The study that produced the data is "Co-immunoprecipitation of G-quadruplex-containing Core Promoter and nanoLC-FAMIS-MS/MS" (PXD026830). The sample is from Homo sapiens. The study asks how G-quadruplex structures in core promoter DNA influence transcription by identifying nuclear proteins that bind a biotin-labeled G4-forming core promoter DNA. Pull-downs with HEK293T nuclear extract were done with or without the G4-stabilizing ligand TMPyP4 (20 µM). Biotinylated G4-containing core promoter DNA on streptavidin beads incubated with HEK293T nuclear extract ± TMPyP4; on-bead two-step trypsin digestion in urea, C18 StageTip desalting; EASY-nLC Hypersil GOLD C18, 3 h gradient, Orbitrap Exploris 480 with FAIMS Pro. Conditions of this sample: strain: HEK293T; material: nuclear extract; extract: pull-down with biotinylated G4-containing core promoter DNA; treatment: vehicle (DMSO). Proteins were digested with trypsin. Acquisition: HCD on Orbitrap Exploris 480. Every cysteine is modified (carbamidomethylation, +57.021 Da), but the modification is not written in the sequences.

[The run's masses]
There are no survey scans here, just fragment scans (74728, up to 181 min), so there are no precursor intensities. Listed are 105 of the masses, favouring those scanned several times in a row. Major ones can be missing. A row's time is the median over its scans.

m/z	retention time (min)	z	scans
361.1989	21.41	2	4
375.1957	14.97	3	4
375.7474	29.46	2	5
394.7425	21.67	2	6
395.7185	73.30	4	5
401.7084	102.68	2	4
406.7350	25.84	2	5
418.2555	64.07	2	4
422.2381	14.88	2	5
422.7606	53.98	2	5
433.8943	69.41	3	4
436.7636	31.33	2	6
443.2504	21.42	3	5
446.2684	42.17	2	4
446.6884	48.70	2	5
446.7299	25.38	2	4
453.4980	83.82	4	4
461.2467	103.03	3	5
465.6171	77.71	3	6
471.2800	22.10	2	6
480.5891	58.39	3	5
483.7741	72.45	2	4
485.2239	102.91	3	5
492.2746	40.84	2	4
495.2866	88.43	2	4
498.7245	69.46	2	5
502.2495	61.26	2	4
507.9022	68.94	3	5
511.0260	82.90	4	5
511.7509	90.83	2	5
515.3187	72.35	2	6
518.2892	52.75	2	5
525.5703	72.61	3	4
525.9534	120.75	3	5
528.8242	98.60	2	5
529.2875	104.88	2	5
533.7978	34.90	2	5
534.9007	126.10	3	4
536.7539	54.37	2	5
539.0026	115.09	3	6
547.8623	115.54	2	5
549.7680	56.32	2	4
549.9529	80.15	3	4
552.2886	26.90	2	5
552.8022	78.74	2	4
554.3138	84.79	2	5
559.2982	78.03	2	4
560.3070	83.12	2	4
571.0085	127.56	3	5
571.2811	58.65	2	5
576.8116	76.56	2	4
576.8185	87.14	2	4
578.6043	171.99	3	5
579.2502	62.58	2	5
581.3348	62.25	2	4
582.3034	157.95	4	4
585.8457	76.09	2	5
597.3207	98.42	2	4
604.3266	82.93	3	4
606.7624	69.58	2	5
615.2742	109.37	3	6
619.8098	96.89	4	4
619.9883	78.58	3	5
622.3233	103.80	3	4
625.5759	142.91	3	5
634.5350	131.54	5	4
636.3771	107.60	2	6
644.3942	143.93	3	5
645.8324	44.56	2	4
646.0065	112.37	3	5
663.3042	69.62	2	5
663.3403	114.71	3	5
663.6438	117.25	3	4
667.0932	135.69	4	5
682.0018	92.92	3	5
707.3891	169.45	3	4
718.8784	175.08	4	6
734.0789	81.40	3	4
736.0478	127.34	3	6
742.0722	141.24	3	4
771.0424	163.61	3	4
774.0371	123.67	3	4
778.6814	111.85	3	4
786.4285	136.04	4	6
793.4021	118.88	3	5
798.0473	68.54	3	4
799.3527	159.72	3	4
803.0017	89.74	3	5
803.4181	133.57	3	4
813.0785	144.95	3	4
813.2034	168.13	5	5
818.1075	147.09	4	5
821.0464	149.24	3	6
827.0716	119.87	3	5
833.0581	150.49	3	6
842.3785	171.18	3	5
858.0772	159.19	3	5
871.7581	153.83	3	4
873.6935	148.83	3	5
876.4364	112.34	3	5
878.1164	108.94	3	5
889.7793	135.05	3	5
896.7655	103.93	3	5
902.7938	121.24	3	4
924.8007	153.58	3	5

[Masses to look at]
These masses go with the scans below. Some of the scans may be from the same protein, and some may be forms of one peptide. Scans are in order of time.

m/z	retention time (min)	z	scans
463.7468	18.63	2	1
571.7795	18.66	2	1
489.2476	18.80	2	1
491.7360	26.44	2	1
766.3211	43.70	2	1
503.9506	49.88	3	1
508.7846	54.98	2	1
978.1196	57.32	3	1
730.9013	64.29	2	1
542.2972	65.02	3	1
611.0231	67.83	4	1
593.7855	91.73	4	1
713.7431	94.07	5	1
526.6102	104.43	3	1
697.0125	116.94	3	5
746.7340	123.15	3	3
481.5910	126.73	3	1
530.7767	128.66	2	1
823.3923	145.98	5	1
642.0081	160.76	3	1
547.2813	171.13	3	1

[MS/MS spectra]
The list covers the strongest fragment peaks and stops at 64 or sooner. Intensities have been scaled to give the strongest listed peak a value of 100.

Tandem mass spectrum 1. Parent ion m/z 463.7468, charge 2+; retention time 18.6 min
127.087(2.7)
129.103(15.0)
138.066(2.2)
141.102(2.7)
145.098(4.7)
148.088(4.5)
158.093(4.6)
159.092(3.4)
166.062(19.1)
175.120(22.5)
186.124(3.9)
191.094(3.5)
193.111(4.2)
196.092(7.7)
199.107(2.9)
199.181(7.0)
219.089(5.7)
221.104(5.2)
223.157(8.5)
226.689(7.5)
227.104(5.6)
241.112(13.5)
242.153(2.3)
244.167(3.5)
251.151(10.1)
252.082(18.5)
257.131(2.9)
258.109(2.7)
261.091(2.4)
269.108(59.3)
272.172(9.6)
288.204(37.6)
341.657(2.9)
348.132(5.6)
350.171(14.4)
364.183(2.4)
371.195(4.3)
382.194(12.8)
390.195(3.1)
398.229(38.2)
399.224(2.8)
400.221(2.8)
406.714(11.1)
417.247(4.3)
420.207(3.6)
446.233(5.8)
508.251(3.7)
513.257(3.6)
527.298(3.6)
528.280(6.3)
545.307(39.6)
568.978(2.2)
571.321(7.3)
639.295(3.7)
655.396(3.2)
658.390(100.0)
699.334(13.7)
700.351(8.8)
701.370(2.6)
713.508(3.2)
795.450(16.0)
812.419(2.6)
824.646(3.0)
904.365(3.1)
Call: MHLQEIR (prob. 99%)
From: DNA mismatch repair protein Msh3 (MSH3, P20585)
Labelled peaks:
158.093 → y1-NH3
175.120 → y1
223.157 → HL-CO internal
241.112 → a2
242.153 → LQ internal
251.151 → HL internal
258.109 → QE internal
269.108 → b2
288.204 → y2
364.183 → b3-H2O
371.195 → LQE internal
382.194 → b3
398.229 → y6(2+)
400.221 → y3-NH3
417.247 → y3
508.251 → HLQE internal
527.298 → y4-H2O
528.280 → y4-NH3
545.307 → y4
639.295 → b5
658.390 → y5
795.450 → y6

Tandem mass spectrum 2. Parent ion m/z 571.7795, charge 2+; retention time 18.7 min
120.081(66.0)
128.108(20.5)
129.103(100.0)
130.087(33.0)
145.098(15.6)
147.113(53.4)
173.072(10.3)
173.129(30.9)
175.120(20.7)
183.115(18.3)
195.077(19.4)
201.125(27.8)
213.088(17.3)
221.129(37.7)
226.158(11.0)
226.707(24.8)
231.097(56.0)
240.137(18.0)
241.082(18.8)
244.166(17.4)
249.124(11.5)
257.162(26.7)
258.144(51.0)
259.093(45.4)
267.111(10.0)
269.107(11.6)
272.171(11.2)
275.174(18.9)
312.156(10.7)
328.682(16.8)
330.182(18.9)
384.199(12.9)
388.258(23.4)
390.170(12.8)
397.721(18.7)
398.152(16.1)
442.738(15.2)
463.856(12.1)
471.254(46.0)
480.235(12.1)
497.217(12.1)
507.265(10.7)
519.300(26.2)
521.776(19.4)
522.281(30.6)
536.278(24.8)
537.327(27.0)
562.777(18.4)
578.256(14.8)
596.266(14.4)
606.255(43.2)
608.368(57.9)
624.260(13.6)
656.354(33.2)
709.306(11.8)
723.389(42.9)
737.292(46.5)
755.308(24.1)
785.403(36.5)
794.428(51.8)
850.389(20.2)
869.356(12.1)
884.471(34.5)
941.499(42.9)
Call: EEVEHMIQK (prob. 99%)
From: Zinc finger protein 346 (ZNF346, Q9UL40)
Labelled peaks:
129.103 → y1-H2O
130.087 → y1-NH3
147.113 → y1
231.097 → a2
241.082 → b2-H2O
257.162 → y2-H2O
258.144 → y2-NH3
259.093 → b2
275.174 → y2
328.682 → y5(2+)
384.199 → y6-H2O(2+)
388.258 → y3
398.152 → EHM internal
442.738 → y7(2+)
497.217 → VEHM internal
507.265 → y8(2+)
519.300 → y4
562.777 → p-H2O(2+)
596.266 → a5
606.255 → b5-H2O
624.260 → b5
656.354 → y5
737.292 → b6-H2O
755.308 → b6
785.403 → y6
850.389 → b7-H2O
884.471 → y7

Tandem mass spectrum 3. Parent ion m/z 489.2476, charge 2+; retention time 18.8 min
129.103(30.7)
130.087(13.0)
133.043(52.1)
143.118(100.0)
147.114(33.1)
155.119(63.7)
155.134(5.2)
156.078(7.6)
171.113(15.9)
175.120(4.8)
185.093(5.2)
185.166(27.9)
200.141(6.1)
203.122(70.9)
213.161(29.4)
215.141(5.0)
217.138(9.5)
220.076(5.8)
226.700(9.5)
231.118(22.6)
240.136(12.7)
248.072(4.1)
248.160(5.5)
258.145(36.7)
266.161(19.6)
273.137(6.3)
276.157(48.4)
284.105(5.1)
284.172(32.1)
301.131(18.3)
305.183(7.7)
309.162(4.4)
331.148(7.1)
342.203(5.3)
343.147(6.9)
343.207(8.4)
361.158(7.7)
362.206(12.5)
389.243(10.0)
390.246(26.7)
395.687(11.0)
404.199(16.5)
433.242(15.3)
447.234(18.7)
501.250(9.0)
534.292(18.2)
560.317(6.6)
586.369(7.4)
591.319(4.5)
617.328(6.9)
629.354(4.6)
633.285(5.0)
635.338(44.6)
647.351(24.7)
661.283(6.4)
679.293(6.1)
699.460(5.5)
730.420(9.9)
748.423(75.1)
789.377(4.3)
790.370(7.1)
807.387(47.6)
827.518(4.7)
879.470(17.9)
Call: GLCSIYHK (prob. 99%)
From: DNA mismatch repair protein Msh3 (MSH3, P20585)
Labelled peaks:
129.103 → y1-H2O
130.087 → y1-NH3
133.043 → C(cam) immonium
143.118 → a2
147.114 → y1
171.113 → b2
266.161 → y2-H2O
284.172 → y2
331.148 → b3
395.687 → y6-NH3(2+)
404.199 → y6(2+)
447.234 → y3
501.250 → SIYH internal
560.317 → y4
647.351 → y5
789.377 → y6-H2O
790.370 → y6-NH3
807.387 → y6
Further peaks fit a co-eluting peptide: VMLTTAGGTK (2+, m/z 489.77): b2 231.118, y2 248.160, y3 305.183, y4 362.206, y5 433.242, y6 534.292, y7 635.338, y8 748.423

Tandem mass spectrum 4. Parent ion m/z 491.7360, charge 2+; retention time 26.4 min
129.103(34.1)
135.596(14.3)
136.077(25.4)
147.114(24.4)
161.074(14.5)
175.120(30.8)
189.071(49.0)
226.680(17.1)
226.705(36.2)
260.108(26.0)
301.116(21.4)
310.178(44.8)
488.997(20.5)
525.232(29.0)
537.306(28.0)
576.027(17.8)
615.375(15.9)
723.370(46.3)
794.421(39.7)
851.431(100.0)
Call: MGAADNIYK (prob. 99%)
From: DNA mismatch repair protein Msh3 (MSH3, P20585)
Labelled peaks:
129.103 → y1-H2O
136.077 → Y immonium
147.114 → y1
161.074 → a2
189.071 → b2
260.108 → b3
301.116 → ADN internal
310.178 → y2
537.306 → y4
723.370 → y6
851.431 → y8

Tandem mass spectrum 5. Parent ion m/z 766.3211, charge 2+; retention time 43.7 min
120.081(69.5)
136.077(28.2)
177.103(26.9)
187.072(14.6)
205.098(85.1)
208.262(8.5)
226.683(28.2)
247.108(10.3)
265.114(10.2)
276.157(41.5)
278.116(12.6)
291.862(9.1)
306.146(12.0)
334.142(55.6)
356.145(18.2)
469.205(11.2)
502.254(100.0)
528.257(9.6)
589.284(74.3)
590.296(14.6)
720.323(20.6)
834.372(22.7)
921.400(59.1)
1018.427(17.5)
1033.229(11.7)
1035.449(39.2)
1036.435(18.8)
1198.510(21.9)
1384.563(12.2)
Call: FGEYNSNMSPEEK (prob. 99%)
From: Nucleolar protein 14 (NOP14, P78316)
Labelled peaks:
120.081 → F immonium
136.077 → Y immonium
177.103 → a2
187.072 → GE internal
205.098 → b2
276.157 → y2
278.116 → YN internal
306.146 → a3
334.142 → b3
356.145 → PEE internal
502.254 → y4
589.284 → y5
720.323 → y6
834.372 → y7
921.400 → y8
1018.427 → y9-NH3
1035.449 → y9
1198.510 → y10
1384.563 → y12

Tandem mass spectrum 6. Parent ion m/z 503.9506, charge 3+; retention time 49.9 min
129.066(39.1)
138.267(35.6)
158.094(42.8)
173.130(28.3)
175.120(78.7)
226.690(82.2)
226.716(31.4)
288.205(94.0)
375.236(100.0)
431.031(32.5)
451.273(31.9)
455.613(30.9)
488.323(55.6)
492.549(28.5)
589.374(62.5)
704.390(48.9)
Call: VTHLLNQDTLTVR (prob. 99%)
From: Kelch-like protein 7 (KLHL7, Q8IXQ5)
Labelled peaks:
158.094 → y1-NH3
173.130 → a2
175.120 → y1
375.236 → y3
451.273 → b4
488.323 → y4
589.374 → y5
704.390 → y6

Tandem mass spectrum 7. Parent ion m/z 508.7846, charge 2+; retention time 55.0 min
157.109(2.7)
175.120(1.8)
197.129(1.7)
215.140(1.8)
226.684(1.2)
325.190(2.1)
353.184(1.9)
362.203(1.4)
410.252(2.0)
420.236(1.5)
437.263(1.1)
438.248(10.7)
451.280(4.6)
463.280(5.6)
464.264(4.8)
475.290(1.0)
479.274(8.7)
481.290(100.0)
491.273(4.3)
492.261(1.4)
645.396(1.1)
Call: ELEGLINTK (prob. 90%)
From: DNA mismatch repair protein Msh3 (MSH3, P20585)
Labelled peaks:
215.140 → a2
362.203 → y3
475.290 → y4
645.396 → y6

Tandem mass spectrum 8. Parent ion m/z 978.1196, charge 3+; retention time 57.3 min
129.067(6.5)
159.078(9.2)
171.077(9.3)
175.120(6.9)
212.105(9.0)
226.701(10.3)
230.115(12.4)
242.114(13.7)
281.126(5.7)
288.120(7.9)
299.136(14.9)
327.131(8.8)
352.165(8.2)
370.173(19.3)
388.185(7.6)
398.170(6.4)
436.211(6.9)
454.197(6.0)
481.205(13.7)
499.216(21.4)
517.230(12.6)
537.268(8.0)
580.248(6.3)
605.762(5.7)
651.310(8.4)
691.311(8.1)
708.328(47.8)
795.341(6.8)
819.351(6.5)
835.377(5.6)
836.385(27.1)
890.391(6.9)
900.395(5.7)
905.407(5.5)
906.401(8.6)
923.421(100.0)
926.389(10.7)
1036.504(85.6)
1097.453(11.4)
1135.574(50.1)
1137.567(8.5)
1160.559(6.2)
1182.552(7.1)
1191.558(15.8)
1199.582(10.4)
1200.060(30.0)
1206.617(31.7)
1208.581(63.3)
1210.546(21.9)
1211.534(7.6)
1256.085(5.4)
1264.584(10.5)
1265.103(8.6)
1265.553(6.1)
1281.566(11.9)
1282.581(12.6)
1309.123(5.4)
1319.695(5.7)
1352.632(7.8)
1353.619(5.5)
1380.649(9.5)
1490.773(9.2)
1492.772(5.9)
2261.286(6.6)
Call: GATSAEPGSSNHTNMGNLAVLSQGNTSSSR (prob. 99%)
From: Zinc finger protein 281 (ZNF281, Q9Y2X9)
Labelled peaks:
129.067 → b2
159.078 → SA internal
175.120 → y1
212.105 → b3-H2O
230.115 → b3
242.114 → PGS internal
288.120 → SAE internal
299.136 → b4-H2O
370.173 → b5-H2O
388.185 → b5
436.211 → y4
499.216 → b6-H2O
517.230 → b6
537.268 → y5
580.248 → PGSSNH internal
651.310 → y6
691.311 → y7-NH3
708.328 → y7
819.351 → y8-NH3
836.385 → y8
890.391 → b19-H2O(2+)
905.407 → y9-H2O
906.401 → y9-NH3
923.421 → y9
1036.504 → y10
1135.574 → y11
1199.582 → y24-H2O(2+)
1200.060 → y24-NH3(2+)
1206.617 → y12
1208.581 → y24(2+)
1264.584 → y25-NH3(2+)
1319.695 → y13
1490.773 → y15

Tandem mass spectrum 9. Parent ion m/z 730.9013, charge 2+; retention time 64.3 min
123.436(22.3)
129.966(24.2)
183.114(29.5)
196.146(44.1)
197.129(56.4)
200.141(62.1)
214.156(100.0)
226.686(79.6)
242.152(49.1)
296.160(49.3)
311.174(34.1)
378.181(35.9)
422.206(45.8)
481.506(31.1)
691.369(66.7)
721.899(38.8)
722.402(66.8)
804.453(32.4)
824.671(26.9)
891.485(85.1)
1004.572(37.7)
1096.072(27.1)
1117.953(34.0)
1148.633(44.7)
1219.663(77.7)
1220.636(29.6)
Call: QLAGSLSLSETQVK (prob. 90%)
From: Homeobox protein EMX1 (EMX1, Q04741)
Labelled peaks:
214.156 → a2
242.152 → b2
296.160 → b3-NH3
691.369 → y6
721.899 → p-H2O(2+)
722.402 → p-NH3(2+)
804.453 → y7
891.485 → y8
1004.572 → y9
1148.633 → y11
1219.663 → y12

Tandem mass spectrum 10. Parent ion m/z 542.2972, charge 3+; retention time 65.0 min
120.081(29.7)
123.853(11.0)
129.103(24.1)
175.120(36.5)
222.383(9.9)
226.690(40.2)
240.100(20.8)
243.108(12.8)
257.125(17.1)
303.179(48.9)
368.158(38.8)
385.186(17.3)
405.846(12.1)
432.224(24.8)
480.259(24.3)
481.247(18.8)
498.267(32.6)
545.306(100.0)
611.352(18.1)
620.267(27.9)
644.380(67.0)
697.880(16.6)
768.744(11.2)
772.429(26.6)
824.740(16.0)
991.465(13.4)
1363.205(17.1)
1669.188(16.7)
Call: QQQLLNQQVLEQR (prob. 99%)
From: Regulatory factor X-associated protein (RFXAP, O00287)
Labelled peaks:
175.120 → y1
240.100 → b2-NH3
243.108 → NQ internal
257.125 → b2
303.179 → y2
368.158 → b3-NH3
385.186 → b3
432.224 → y3
480.259 → b4-H2O
481.247 → b4-NH3
498.267 → b4
545.306 → y4
611.352 → b5
644.380 → y5
772.429 → y6

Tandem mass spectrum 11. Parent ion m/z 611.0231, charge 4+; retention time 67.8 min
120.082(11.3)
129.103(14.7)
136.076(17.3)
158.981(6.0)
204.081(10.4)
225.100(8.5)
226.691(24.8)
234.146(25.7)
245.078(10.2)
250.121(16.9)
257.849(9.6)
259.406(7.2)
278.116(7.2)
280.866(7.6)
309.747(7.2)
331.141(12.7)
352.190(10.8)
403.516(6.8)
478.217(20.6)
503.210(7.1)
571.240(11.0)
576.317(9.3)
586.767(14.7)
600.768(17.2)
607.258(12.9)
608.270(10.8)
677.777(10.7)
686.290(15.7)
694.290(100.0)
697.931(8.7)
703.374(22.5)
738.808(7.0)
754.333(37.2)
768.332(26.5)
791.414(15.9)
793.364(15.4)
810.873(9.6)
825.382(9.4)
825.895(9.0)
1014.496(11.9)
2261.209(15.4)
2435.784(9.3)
Call: NYSHQVGNYHMGFLVSEDESK (prob. 90%)
From: DNA mismatch repair protein Msh3 (MSH3, P20585)
Labelled peaks:
120.082 → F immonium
129.103 → y1-H2O
136.076 → Y immonium
225.100 → SH internal
234.146 → y2
245.078 → ED internal
250.121 → a2
278.116 → b2
478.217 → y4
600.768 → b10(2+)
607.258 → y5
686.290 → b12-NH3(2+)
694.290 → y6
768.332 → b13(2+)
793.364 → y7

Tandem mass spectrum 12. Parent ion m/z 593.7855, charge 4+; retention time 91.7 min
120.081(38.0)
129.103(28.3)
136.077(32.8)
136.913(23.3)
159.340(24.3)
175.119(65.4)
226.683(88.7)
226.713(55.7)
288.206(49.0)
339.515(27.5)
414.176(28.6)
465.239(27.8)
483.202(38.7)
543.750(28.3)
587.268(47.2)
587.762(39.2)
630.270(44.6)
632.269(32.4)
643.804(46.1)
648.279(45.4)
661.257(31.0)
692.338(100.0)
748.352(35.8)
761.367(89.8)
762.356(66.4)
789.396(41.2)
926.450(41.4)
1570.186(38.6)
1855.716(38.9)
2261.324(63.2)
Call: [Acetyl]-AYHSFLVEPISCHAWNKDR (prob. 99%)
From: Actin-related protein 2/3 complex subunit 1B (ARPC1B, O15143)
Labelled peaks:
120.081 → F immonium
136.077 → Y immonium
175.119 → y1
414.176 → b3
483.202 → b4-H2O
543.750 → y8(2+)
587.268 → y9(2+)
630.270 → b5-H2O
643.804 → y10(2+)
648.279 → b5
692.338 → y11(2+)
748.352 → y12-NH3(2+)
761.367 → b6
789.396 → y6
926.450 → y7

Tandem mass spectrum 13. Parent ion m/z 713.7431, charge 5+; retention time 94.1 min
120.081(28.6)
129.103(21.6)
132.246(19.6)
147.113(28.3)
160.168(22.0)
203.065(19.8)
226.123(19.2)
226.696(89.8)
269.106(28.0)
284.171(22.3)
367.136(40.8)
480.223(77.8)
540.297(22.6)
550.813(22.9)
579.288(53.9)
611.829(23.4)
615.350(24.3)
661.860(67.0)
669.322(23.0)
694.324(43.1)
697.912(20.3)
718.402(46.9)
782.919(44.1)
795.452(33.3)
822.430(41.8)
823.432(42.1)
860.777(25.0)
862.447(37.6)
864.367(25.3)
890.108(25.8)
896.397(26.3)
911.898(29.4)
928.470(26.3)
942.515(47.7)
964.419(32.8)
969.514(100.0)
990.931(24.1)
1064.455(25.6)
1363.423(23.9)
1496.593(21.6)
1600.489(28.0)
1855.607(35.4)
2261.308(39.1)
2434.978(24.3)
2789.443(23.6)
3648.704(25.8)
Call: HNDIVDSDSDAEDRGTLSAELTAAHFGGGGGLLHK isolated at M+2 (prob. 90%)
From: Nucleolar protein 14 (NOP14, P78316)
Labelled peaks:
120.081 → F immonium
129.103 → y1-H2O
147.113 → y1
284.171 → y2
367.136 → b3
480.223 → b4
540.297 → y11(2+)
579.288 → b5
661.860 → y14(2+)
694.324 → b6
718.402 → y15(2+)
782.919 → y16(2+)
795.452 → y9
822.430 → y25(3+)
860.777 → y26(3+)
864.367 → b16(2+)
911.898 → b17-H2O(2+)
942.515 → y10
964.419 → b18(2+)
990.931 → b19-H2O(2+)
1064.455 → b20(2+)

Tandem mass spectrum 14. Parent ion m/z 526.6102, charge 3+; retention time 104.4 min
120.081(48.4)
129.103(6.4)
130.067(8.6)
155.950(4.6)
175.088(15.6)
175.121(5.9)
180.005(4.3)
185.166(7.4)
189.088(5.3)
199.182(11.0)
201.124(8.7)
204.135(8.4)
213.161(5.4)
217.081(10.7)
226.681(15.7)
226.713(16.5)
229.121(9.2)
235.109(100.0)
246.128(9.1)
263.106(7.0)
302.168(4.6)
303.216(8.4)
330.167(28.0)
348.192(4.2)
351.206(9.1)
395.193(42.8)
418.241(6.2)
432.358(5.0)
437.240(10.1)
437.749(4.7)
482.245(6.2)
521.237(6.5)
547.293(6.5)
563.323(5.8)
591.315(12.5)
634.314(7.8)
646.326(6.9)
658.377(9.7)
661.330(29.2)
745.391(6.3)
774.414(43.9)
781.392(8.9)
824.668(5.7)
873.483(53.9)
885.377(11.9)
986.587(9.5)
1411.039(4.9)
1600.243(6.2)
Call: DFTDLIVINEDRK (prob. 99%)
From: Ribosome production factor 1 (RPF1, Q9H9Y2)
Labelled peaks:
120.081 → F immonium
129.103 → y1-H2O
185.166 → IV-CO internal
189.088 → TD-CO internal
201.124 → DL-CO internal
213.161 → IV internal
217.081 → TD internal
229.121 → DL internal
235.109 → a2
263.106 → b2
303.216 → y2
330.167 → TDL internal
418.241 → y3
437.240 → y7(2+)
547.293 → y4
658.377 → y11(2+)
661.330 → y5
774.414 → y6
873.483 → y7
986.587 → y8

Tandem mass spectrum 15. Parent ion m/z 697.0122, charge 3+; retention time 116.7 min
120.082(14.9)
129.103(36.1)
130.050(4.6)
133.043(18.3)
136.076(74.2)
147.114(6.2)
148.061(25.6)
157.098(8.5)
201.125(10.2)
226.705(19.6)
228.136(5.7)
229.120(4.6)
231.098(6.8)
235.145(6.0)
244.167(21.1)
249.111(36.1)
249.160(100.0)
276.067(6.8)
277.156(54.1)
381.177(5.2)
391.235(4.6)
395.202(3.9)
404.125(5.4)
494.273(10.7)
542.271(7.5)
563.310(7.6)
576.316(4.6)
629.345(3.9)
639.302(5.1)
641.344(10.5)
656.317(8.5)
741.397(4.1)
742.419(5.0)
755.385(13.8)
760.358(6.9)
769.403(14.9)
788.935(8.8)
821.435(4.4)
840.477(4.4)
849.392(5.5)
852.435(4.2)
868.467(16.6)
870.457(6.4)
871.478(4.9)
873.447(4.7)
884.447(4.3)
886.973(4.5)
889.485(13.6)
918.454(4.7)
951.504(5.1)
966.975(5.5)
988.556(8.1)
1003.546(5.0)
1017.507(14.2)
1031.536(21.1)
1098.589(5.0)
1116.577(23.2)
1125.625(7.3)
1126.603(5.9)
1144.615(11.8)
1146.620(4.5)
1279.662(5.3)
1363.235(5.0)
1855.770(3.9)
Call: GVCDQSFGIHVAELANFPK (prob. 90%)
From: DNA mismatch repair protein Msh2 (MSH2, P43246)
Labelled peaks:
120.082 → F immonium
129.103 → a2
133.043 → C(cam) immonium
147.114 → y1
157.098 → b2
244.167 → y2
391.235 → y3
563.310 → y10(2+)
576.316 → y5
871.478 → y8-H2O
889.485 → y8
966.975 → y17(2+)
988.556 → y9

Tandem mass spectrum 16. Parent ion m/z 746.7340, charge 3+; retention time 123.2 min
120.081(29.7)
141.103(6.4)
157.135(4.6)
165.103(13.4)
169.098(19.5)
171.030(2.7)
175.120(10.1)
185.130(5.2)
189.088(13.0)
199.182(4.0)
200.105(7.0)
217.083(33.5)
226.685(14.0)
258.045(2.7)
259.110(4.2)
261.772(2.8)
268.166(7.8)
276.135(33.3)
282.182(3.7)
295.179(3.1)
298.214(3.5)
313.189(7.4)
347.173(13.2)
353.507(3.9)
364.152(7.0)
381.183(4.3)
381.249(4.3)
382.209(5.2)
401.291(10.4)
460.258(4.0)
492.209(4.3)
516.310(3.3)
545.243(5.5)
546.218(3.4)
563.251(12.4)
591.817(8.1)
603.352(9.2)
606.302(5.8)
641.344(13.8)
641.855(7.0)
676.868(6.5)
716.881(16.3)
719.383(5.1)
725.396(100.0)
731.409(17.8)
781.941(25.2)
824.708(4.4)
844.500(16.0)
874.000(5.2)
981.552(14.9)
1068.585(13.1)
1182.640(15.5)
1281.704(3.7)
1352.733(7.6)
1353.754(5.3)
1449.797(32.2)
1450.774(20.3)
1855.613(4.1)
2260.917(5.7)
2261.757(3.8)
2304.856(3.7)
Call: SEFQAIIPAVNSHIQSDLLR (prob. 99%)
From: DNA mismatch repair protein Msh3 (MSH3, P20585)
Labelled peaks:
120.081 → F immonium
141.103 → PA-CO internal
157.135 → AI-CO internal
169.098 → PA internal
175.120 → y1
185.130 → AI internal
189.088 → a2
200.105 → QA internal
217.083 → b2
268.166 → PAV internal
276.135 → FQ internal
282.182 → IPA internal
298.214 → AII internal
313.189 → QAI internal
347.173 → FQA internal
364.152 → b3
381.249 → IPAV internal
382.209 → PAVN internal
401.291 → y3
460.258 → FQAI internal
492.209 → b4
516.310 → y4
545.243 → b5-H2O
546.218 → b5-NH3
563.251 → b5
591.817 → y10(2+)
603.352 → y5
606.302 → PAVNSH internal
641.344 → y11(2+)
676.868 → y12(2+)
716.881 → y13-NH3(2+)
725.396 → y13(2+)
731.409 → y6
781.941 → y14(2+)
844.500 → y7
874.000 → y16(2+)
981.552 → y8
1068.585 → y9
1182.640 → y10
1281.704 → y11
1352.733 → y12
1449.797 → y13

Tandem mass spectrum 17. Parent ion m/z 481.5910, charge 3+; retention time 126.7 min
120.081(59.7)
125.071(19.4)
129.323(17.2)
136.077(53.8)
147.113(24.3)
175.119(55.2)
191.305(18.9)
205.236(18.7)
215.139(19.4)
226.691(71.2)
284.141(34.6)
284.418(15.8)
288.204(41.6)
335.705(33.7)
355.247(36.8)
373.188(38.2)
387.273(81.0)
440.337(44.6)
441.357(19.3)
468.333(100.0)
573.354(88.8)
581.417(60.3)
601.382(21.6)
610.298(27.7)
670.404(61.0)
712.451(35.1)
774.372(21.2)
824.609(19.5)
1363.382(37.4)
Call: DPLHFYPWVLR (prob. 99%)
From: Homeobox protein EMX1 (EMX1, Q04741)
Labelled peaks:
120.081 → F immonium
136.077 → Y immonium
175.119 → y1
284.141 → PW internal
288.204 → y2
335.705 → y5(2+)
387.273 → y3
573.354 → y4
610.298 → b5
670.404 → y5

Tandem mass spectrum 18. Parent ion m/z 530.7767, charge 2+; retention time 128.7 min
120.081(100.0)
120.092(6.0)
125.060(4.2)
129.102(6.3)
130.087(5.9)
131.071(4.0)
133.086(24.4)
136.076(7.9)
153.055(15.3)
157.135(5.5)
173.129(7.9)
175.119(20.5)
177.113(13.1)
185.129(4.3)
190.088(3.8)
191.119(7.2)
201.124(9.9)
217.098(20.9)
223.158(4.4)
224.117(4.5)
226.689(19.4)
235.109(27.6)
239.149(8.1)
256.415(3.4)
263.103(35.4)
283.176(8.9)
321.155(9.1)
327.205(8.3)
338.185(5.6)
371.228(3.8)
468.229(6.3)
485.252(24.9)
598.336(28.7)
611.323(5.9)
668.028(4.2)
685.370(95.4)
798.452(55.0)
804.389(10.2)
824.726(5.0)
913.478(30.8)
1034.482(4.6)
Call: DFSILFYR (prob. 90%); or DFISLFYR (prob. 10%)
Two adjacent residues could be the other way round.
From: Endonuclease 8-like 3 (NEIL3, Q8TAT5)
Labelled peaks, assuming the first:
120.081 → F immonium
136.076 → Y immonium
173.129 → SI-CO internal
175.119 → y1
201.124 → SI internal
235.109 → a2
263.103 → b2
321.155 → y2-NH3
338.185 → y2
468.229 → y3-NH3
485.252 → y3
598.336 → y4
798.452 → y6

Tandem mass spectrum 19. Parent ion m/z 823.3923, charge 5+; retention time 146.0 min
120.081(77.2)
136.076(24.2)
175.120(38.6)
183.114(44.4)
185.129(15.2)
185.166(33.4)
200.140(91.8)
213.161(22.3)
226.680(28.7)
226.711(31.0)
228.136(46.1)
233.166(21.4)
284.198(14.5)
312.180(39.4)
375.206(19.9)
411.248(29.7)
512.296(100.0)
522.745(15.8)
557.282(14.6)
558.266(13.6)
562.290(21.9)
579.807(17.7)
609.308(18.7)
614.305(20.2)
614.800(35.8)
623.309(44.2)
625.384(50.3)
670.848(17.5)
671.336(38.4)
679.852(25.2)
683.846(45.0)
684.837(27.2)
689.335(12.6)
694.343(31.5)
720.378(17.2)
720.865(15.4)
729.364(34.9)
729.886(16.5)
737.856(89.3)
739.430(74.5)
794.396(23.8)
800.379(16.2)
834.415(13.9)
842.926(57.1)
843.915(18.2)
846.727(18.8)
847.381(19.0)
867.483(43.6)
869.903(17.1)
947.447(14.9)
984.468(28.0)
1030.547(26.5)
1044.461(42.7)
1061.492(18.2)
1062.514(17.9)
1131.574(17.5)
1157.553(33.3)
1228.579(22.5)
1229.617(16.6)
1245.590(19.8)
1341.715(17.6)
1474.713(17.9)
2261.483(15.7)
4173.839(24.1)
Call: YRFFGEDAEIAARELNIYCHLDHNFM[Oxidation]TASIPTHR isolated at M+2 (prob. 40%); or YRFFGEDAEIAARELN[Deamidated]IYCHLDHNFM[Oxidation]TASIPTHR isolated at M+1 (prob. 10%); or YRFFGEDAEIAARELNIYCHLDHN[Deamidated]FM[Oxidation]TASIPTHR isolated at M+1 (prob. 10%)
The 1 Da shift has two readings: isotope or deamidation.
From: DNA mismatch repair protein Msh3 (MSH3, P20585), if the peptide is right
Labelled peaks, assuming the first:
120.081 → F immonium
136.076 → Y immonium
175.120 → y1
312.180 → y2
671.336 → b5
800.379 → b6
1228.579 → b10

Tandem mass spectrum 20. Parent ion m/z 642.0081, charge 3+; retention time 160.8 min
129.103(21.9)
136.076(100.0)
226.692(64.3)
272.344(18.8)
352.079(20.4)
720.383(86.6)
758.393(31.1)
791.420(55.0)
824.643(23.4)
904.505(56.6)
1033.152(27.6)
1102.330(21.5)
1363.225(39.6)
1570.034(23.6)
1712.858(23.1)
Call: CAAVGSIVYVLAGFQGVGR (prob. 60%)
From: Kelch-like protein 7 (KLHL7, Q8IXQ5), if the peptide is right
Labelled peaks:
136.076 → Y immonium
720.383 → y7
758.393 → b8
791.420 → y8
904.505 → y9

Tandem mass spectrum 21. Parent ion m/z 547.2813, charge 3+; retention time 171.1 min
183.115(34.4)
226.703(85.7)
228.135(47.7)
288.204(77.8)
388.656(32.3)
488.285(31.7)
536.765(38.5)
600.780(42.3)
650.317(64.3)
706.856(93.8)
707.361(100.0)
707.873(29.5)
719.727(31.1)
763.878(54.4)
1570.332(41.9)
Call: LNLVEAFVEDAELR with a sodium ion in place of a proton (+21.982 Da); the site is not settled (prob. 40%)
From: DNA mismatch repair protein Msh2 (MSH2, P43246), if the peptide is right
Labelled peaks:
228.135 → b2
288.204 → y2
488.285 → y4
600.780 → y10(2+)
650.317 → y11(2+)
706.856 → y12(2+)
707.361 → y12(2+) M+1
763.878 → y13(2+)

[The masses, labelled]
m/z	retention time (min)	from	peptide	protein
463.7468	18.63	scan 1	MHLQEIR	MSH3
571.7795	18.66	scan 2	EEVEHMIQK	ZNF346
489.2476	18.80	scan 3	GLCSIYHK	MSH3
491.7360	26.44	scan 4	MGAADNIYK	MSH3
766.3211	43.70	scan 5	FGEYNSNMSPEEK	NOP14
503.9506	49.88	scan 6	VTHLLNQDTLTVR	KLHL7
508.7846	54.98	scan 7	ELEGLINTK	MSH3
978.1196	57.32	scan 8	GATSAEPGSSNHTNMGNLAVLSQGNTSSSR	ZNF281
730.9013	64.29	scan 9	QLAGSLSLSETQVK	EMX1
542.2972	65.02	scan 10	QQQLLNQQVLEQR	RFXAP
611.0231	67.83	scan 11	NYSHQVGNYHMGFLVSEDESK	MSH3
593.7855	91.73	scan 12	[Acetyl]-AYHSFLVEPISCHAWNKDR	ARPC1B
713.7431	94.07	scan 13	HNDIVDSDSDAEDRGTLSAELTAAHFGGGGGLLHK isolated at M+2	NOP14
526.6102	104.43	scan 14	DFTDLIVINEDRK	RPF1
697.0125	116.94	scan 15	GVCDQSFGIHVAELANFPK	MSH2
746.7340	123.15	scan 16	SEFQAIIPAVNSHIQSDLLR	MSH3
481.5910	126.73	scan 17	DPLHFYPWVLR	EMX1
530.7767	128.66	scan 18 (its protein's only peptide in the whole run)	DFSILFYR	NEIL3 (rests on one peptide)
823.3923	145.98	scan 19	YRFFGEDAEIAARELNIYCHLDHNFM[Oxidation]TASIPTHR isolated at M+2 (only a guess)	MSH3, if the peptide is right
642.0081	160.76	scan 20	CAAVGSIVYVLAGFQGVGR (uncertain)	KLHL7, if the peptide is right
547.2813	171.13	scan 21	LNLVEAFVEDAELR + a sodium ion in place of a proton (+21.982 Da) (site open) (only a guess)	MSH2, if the peptide is right

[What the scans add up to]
- Scans 1, 3, 4, 7, 11 and 16: 6 peptides of DNA mismatch repair protein Msh3 (MSH3, P20585). These scans cover residues 624-631, 650-669, 728-734, 939-947, 1020-1040 and 1092-1100 of its 1137 residues. Scan 19 may belong here too.
- Scans 5 and 13: 2 peptides of Nucleolar protein 14 (NOP14, P78316). These scans cover residues 88-100 and 140-174 of its 857 residues.
- Scans 9 and 17: 2 peptides of Homeobox protein EMX1 (EMX1, Q04741). These scans cover residues 154-164 and 224-237 of its 290 residues.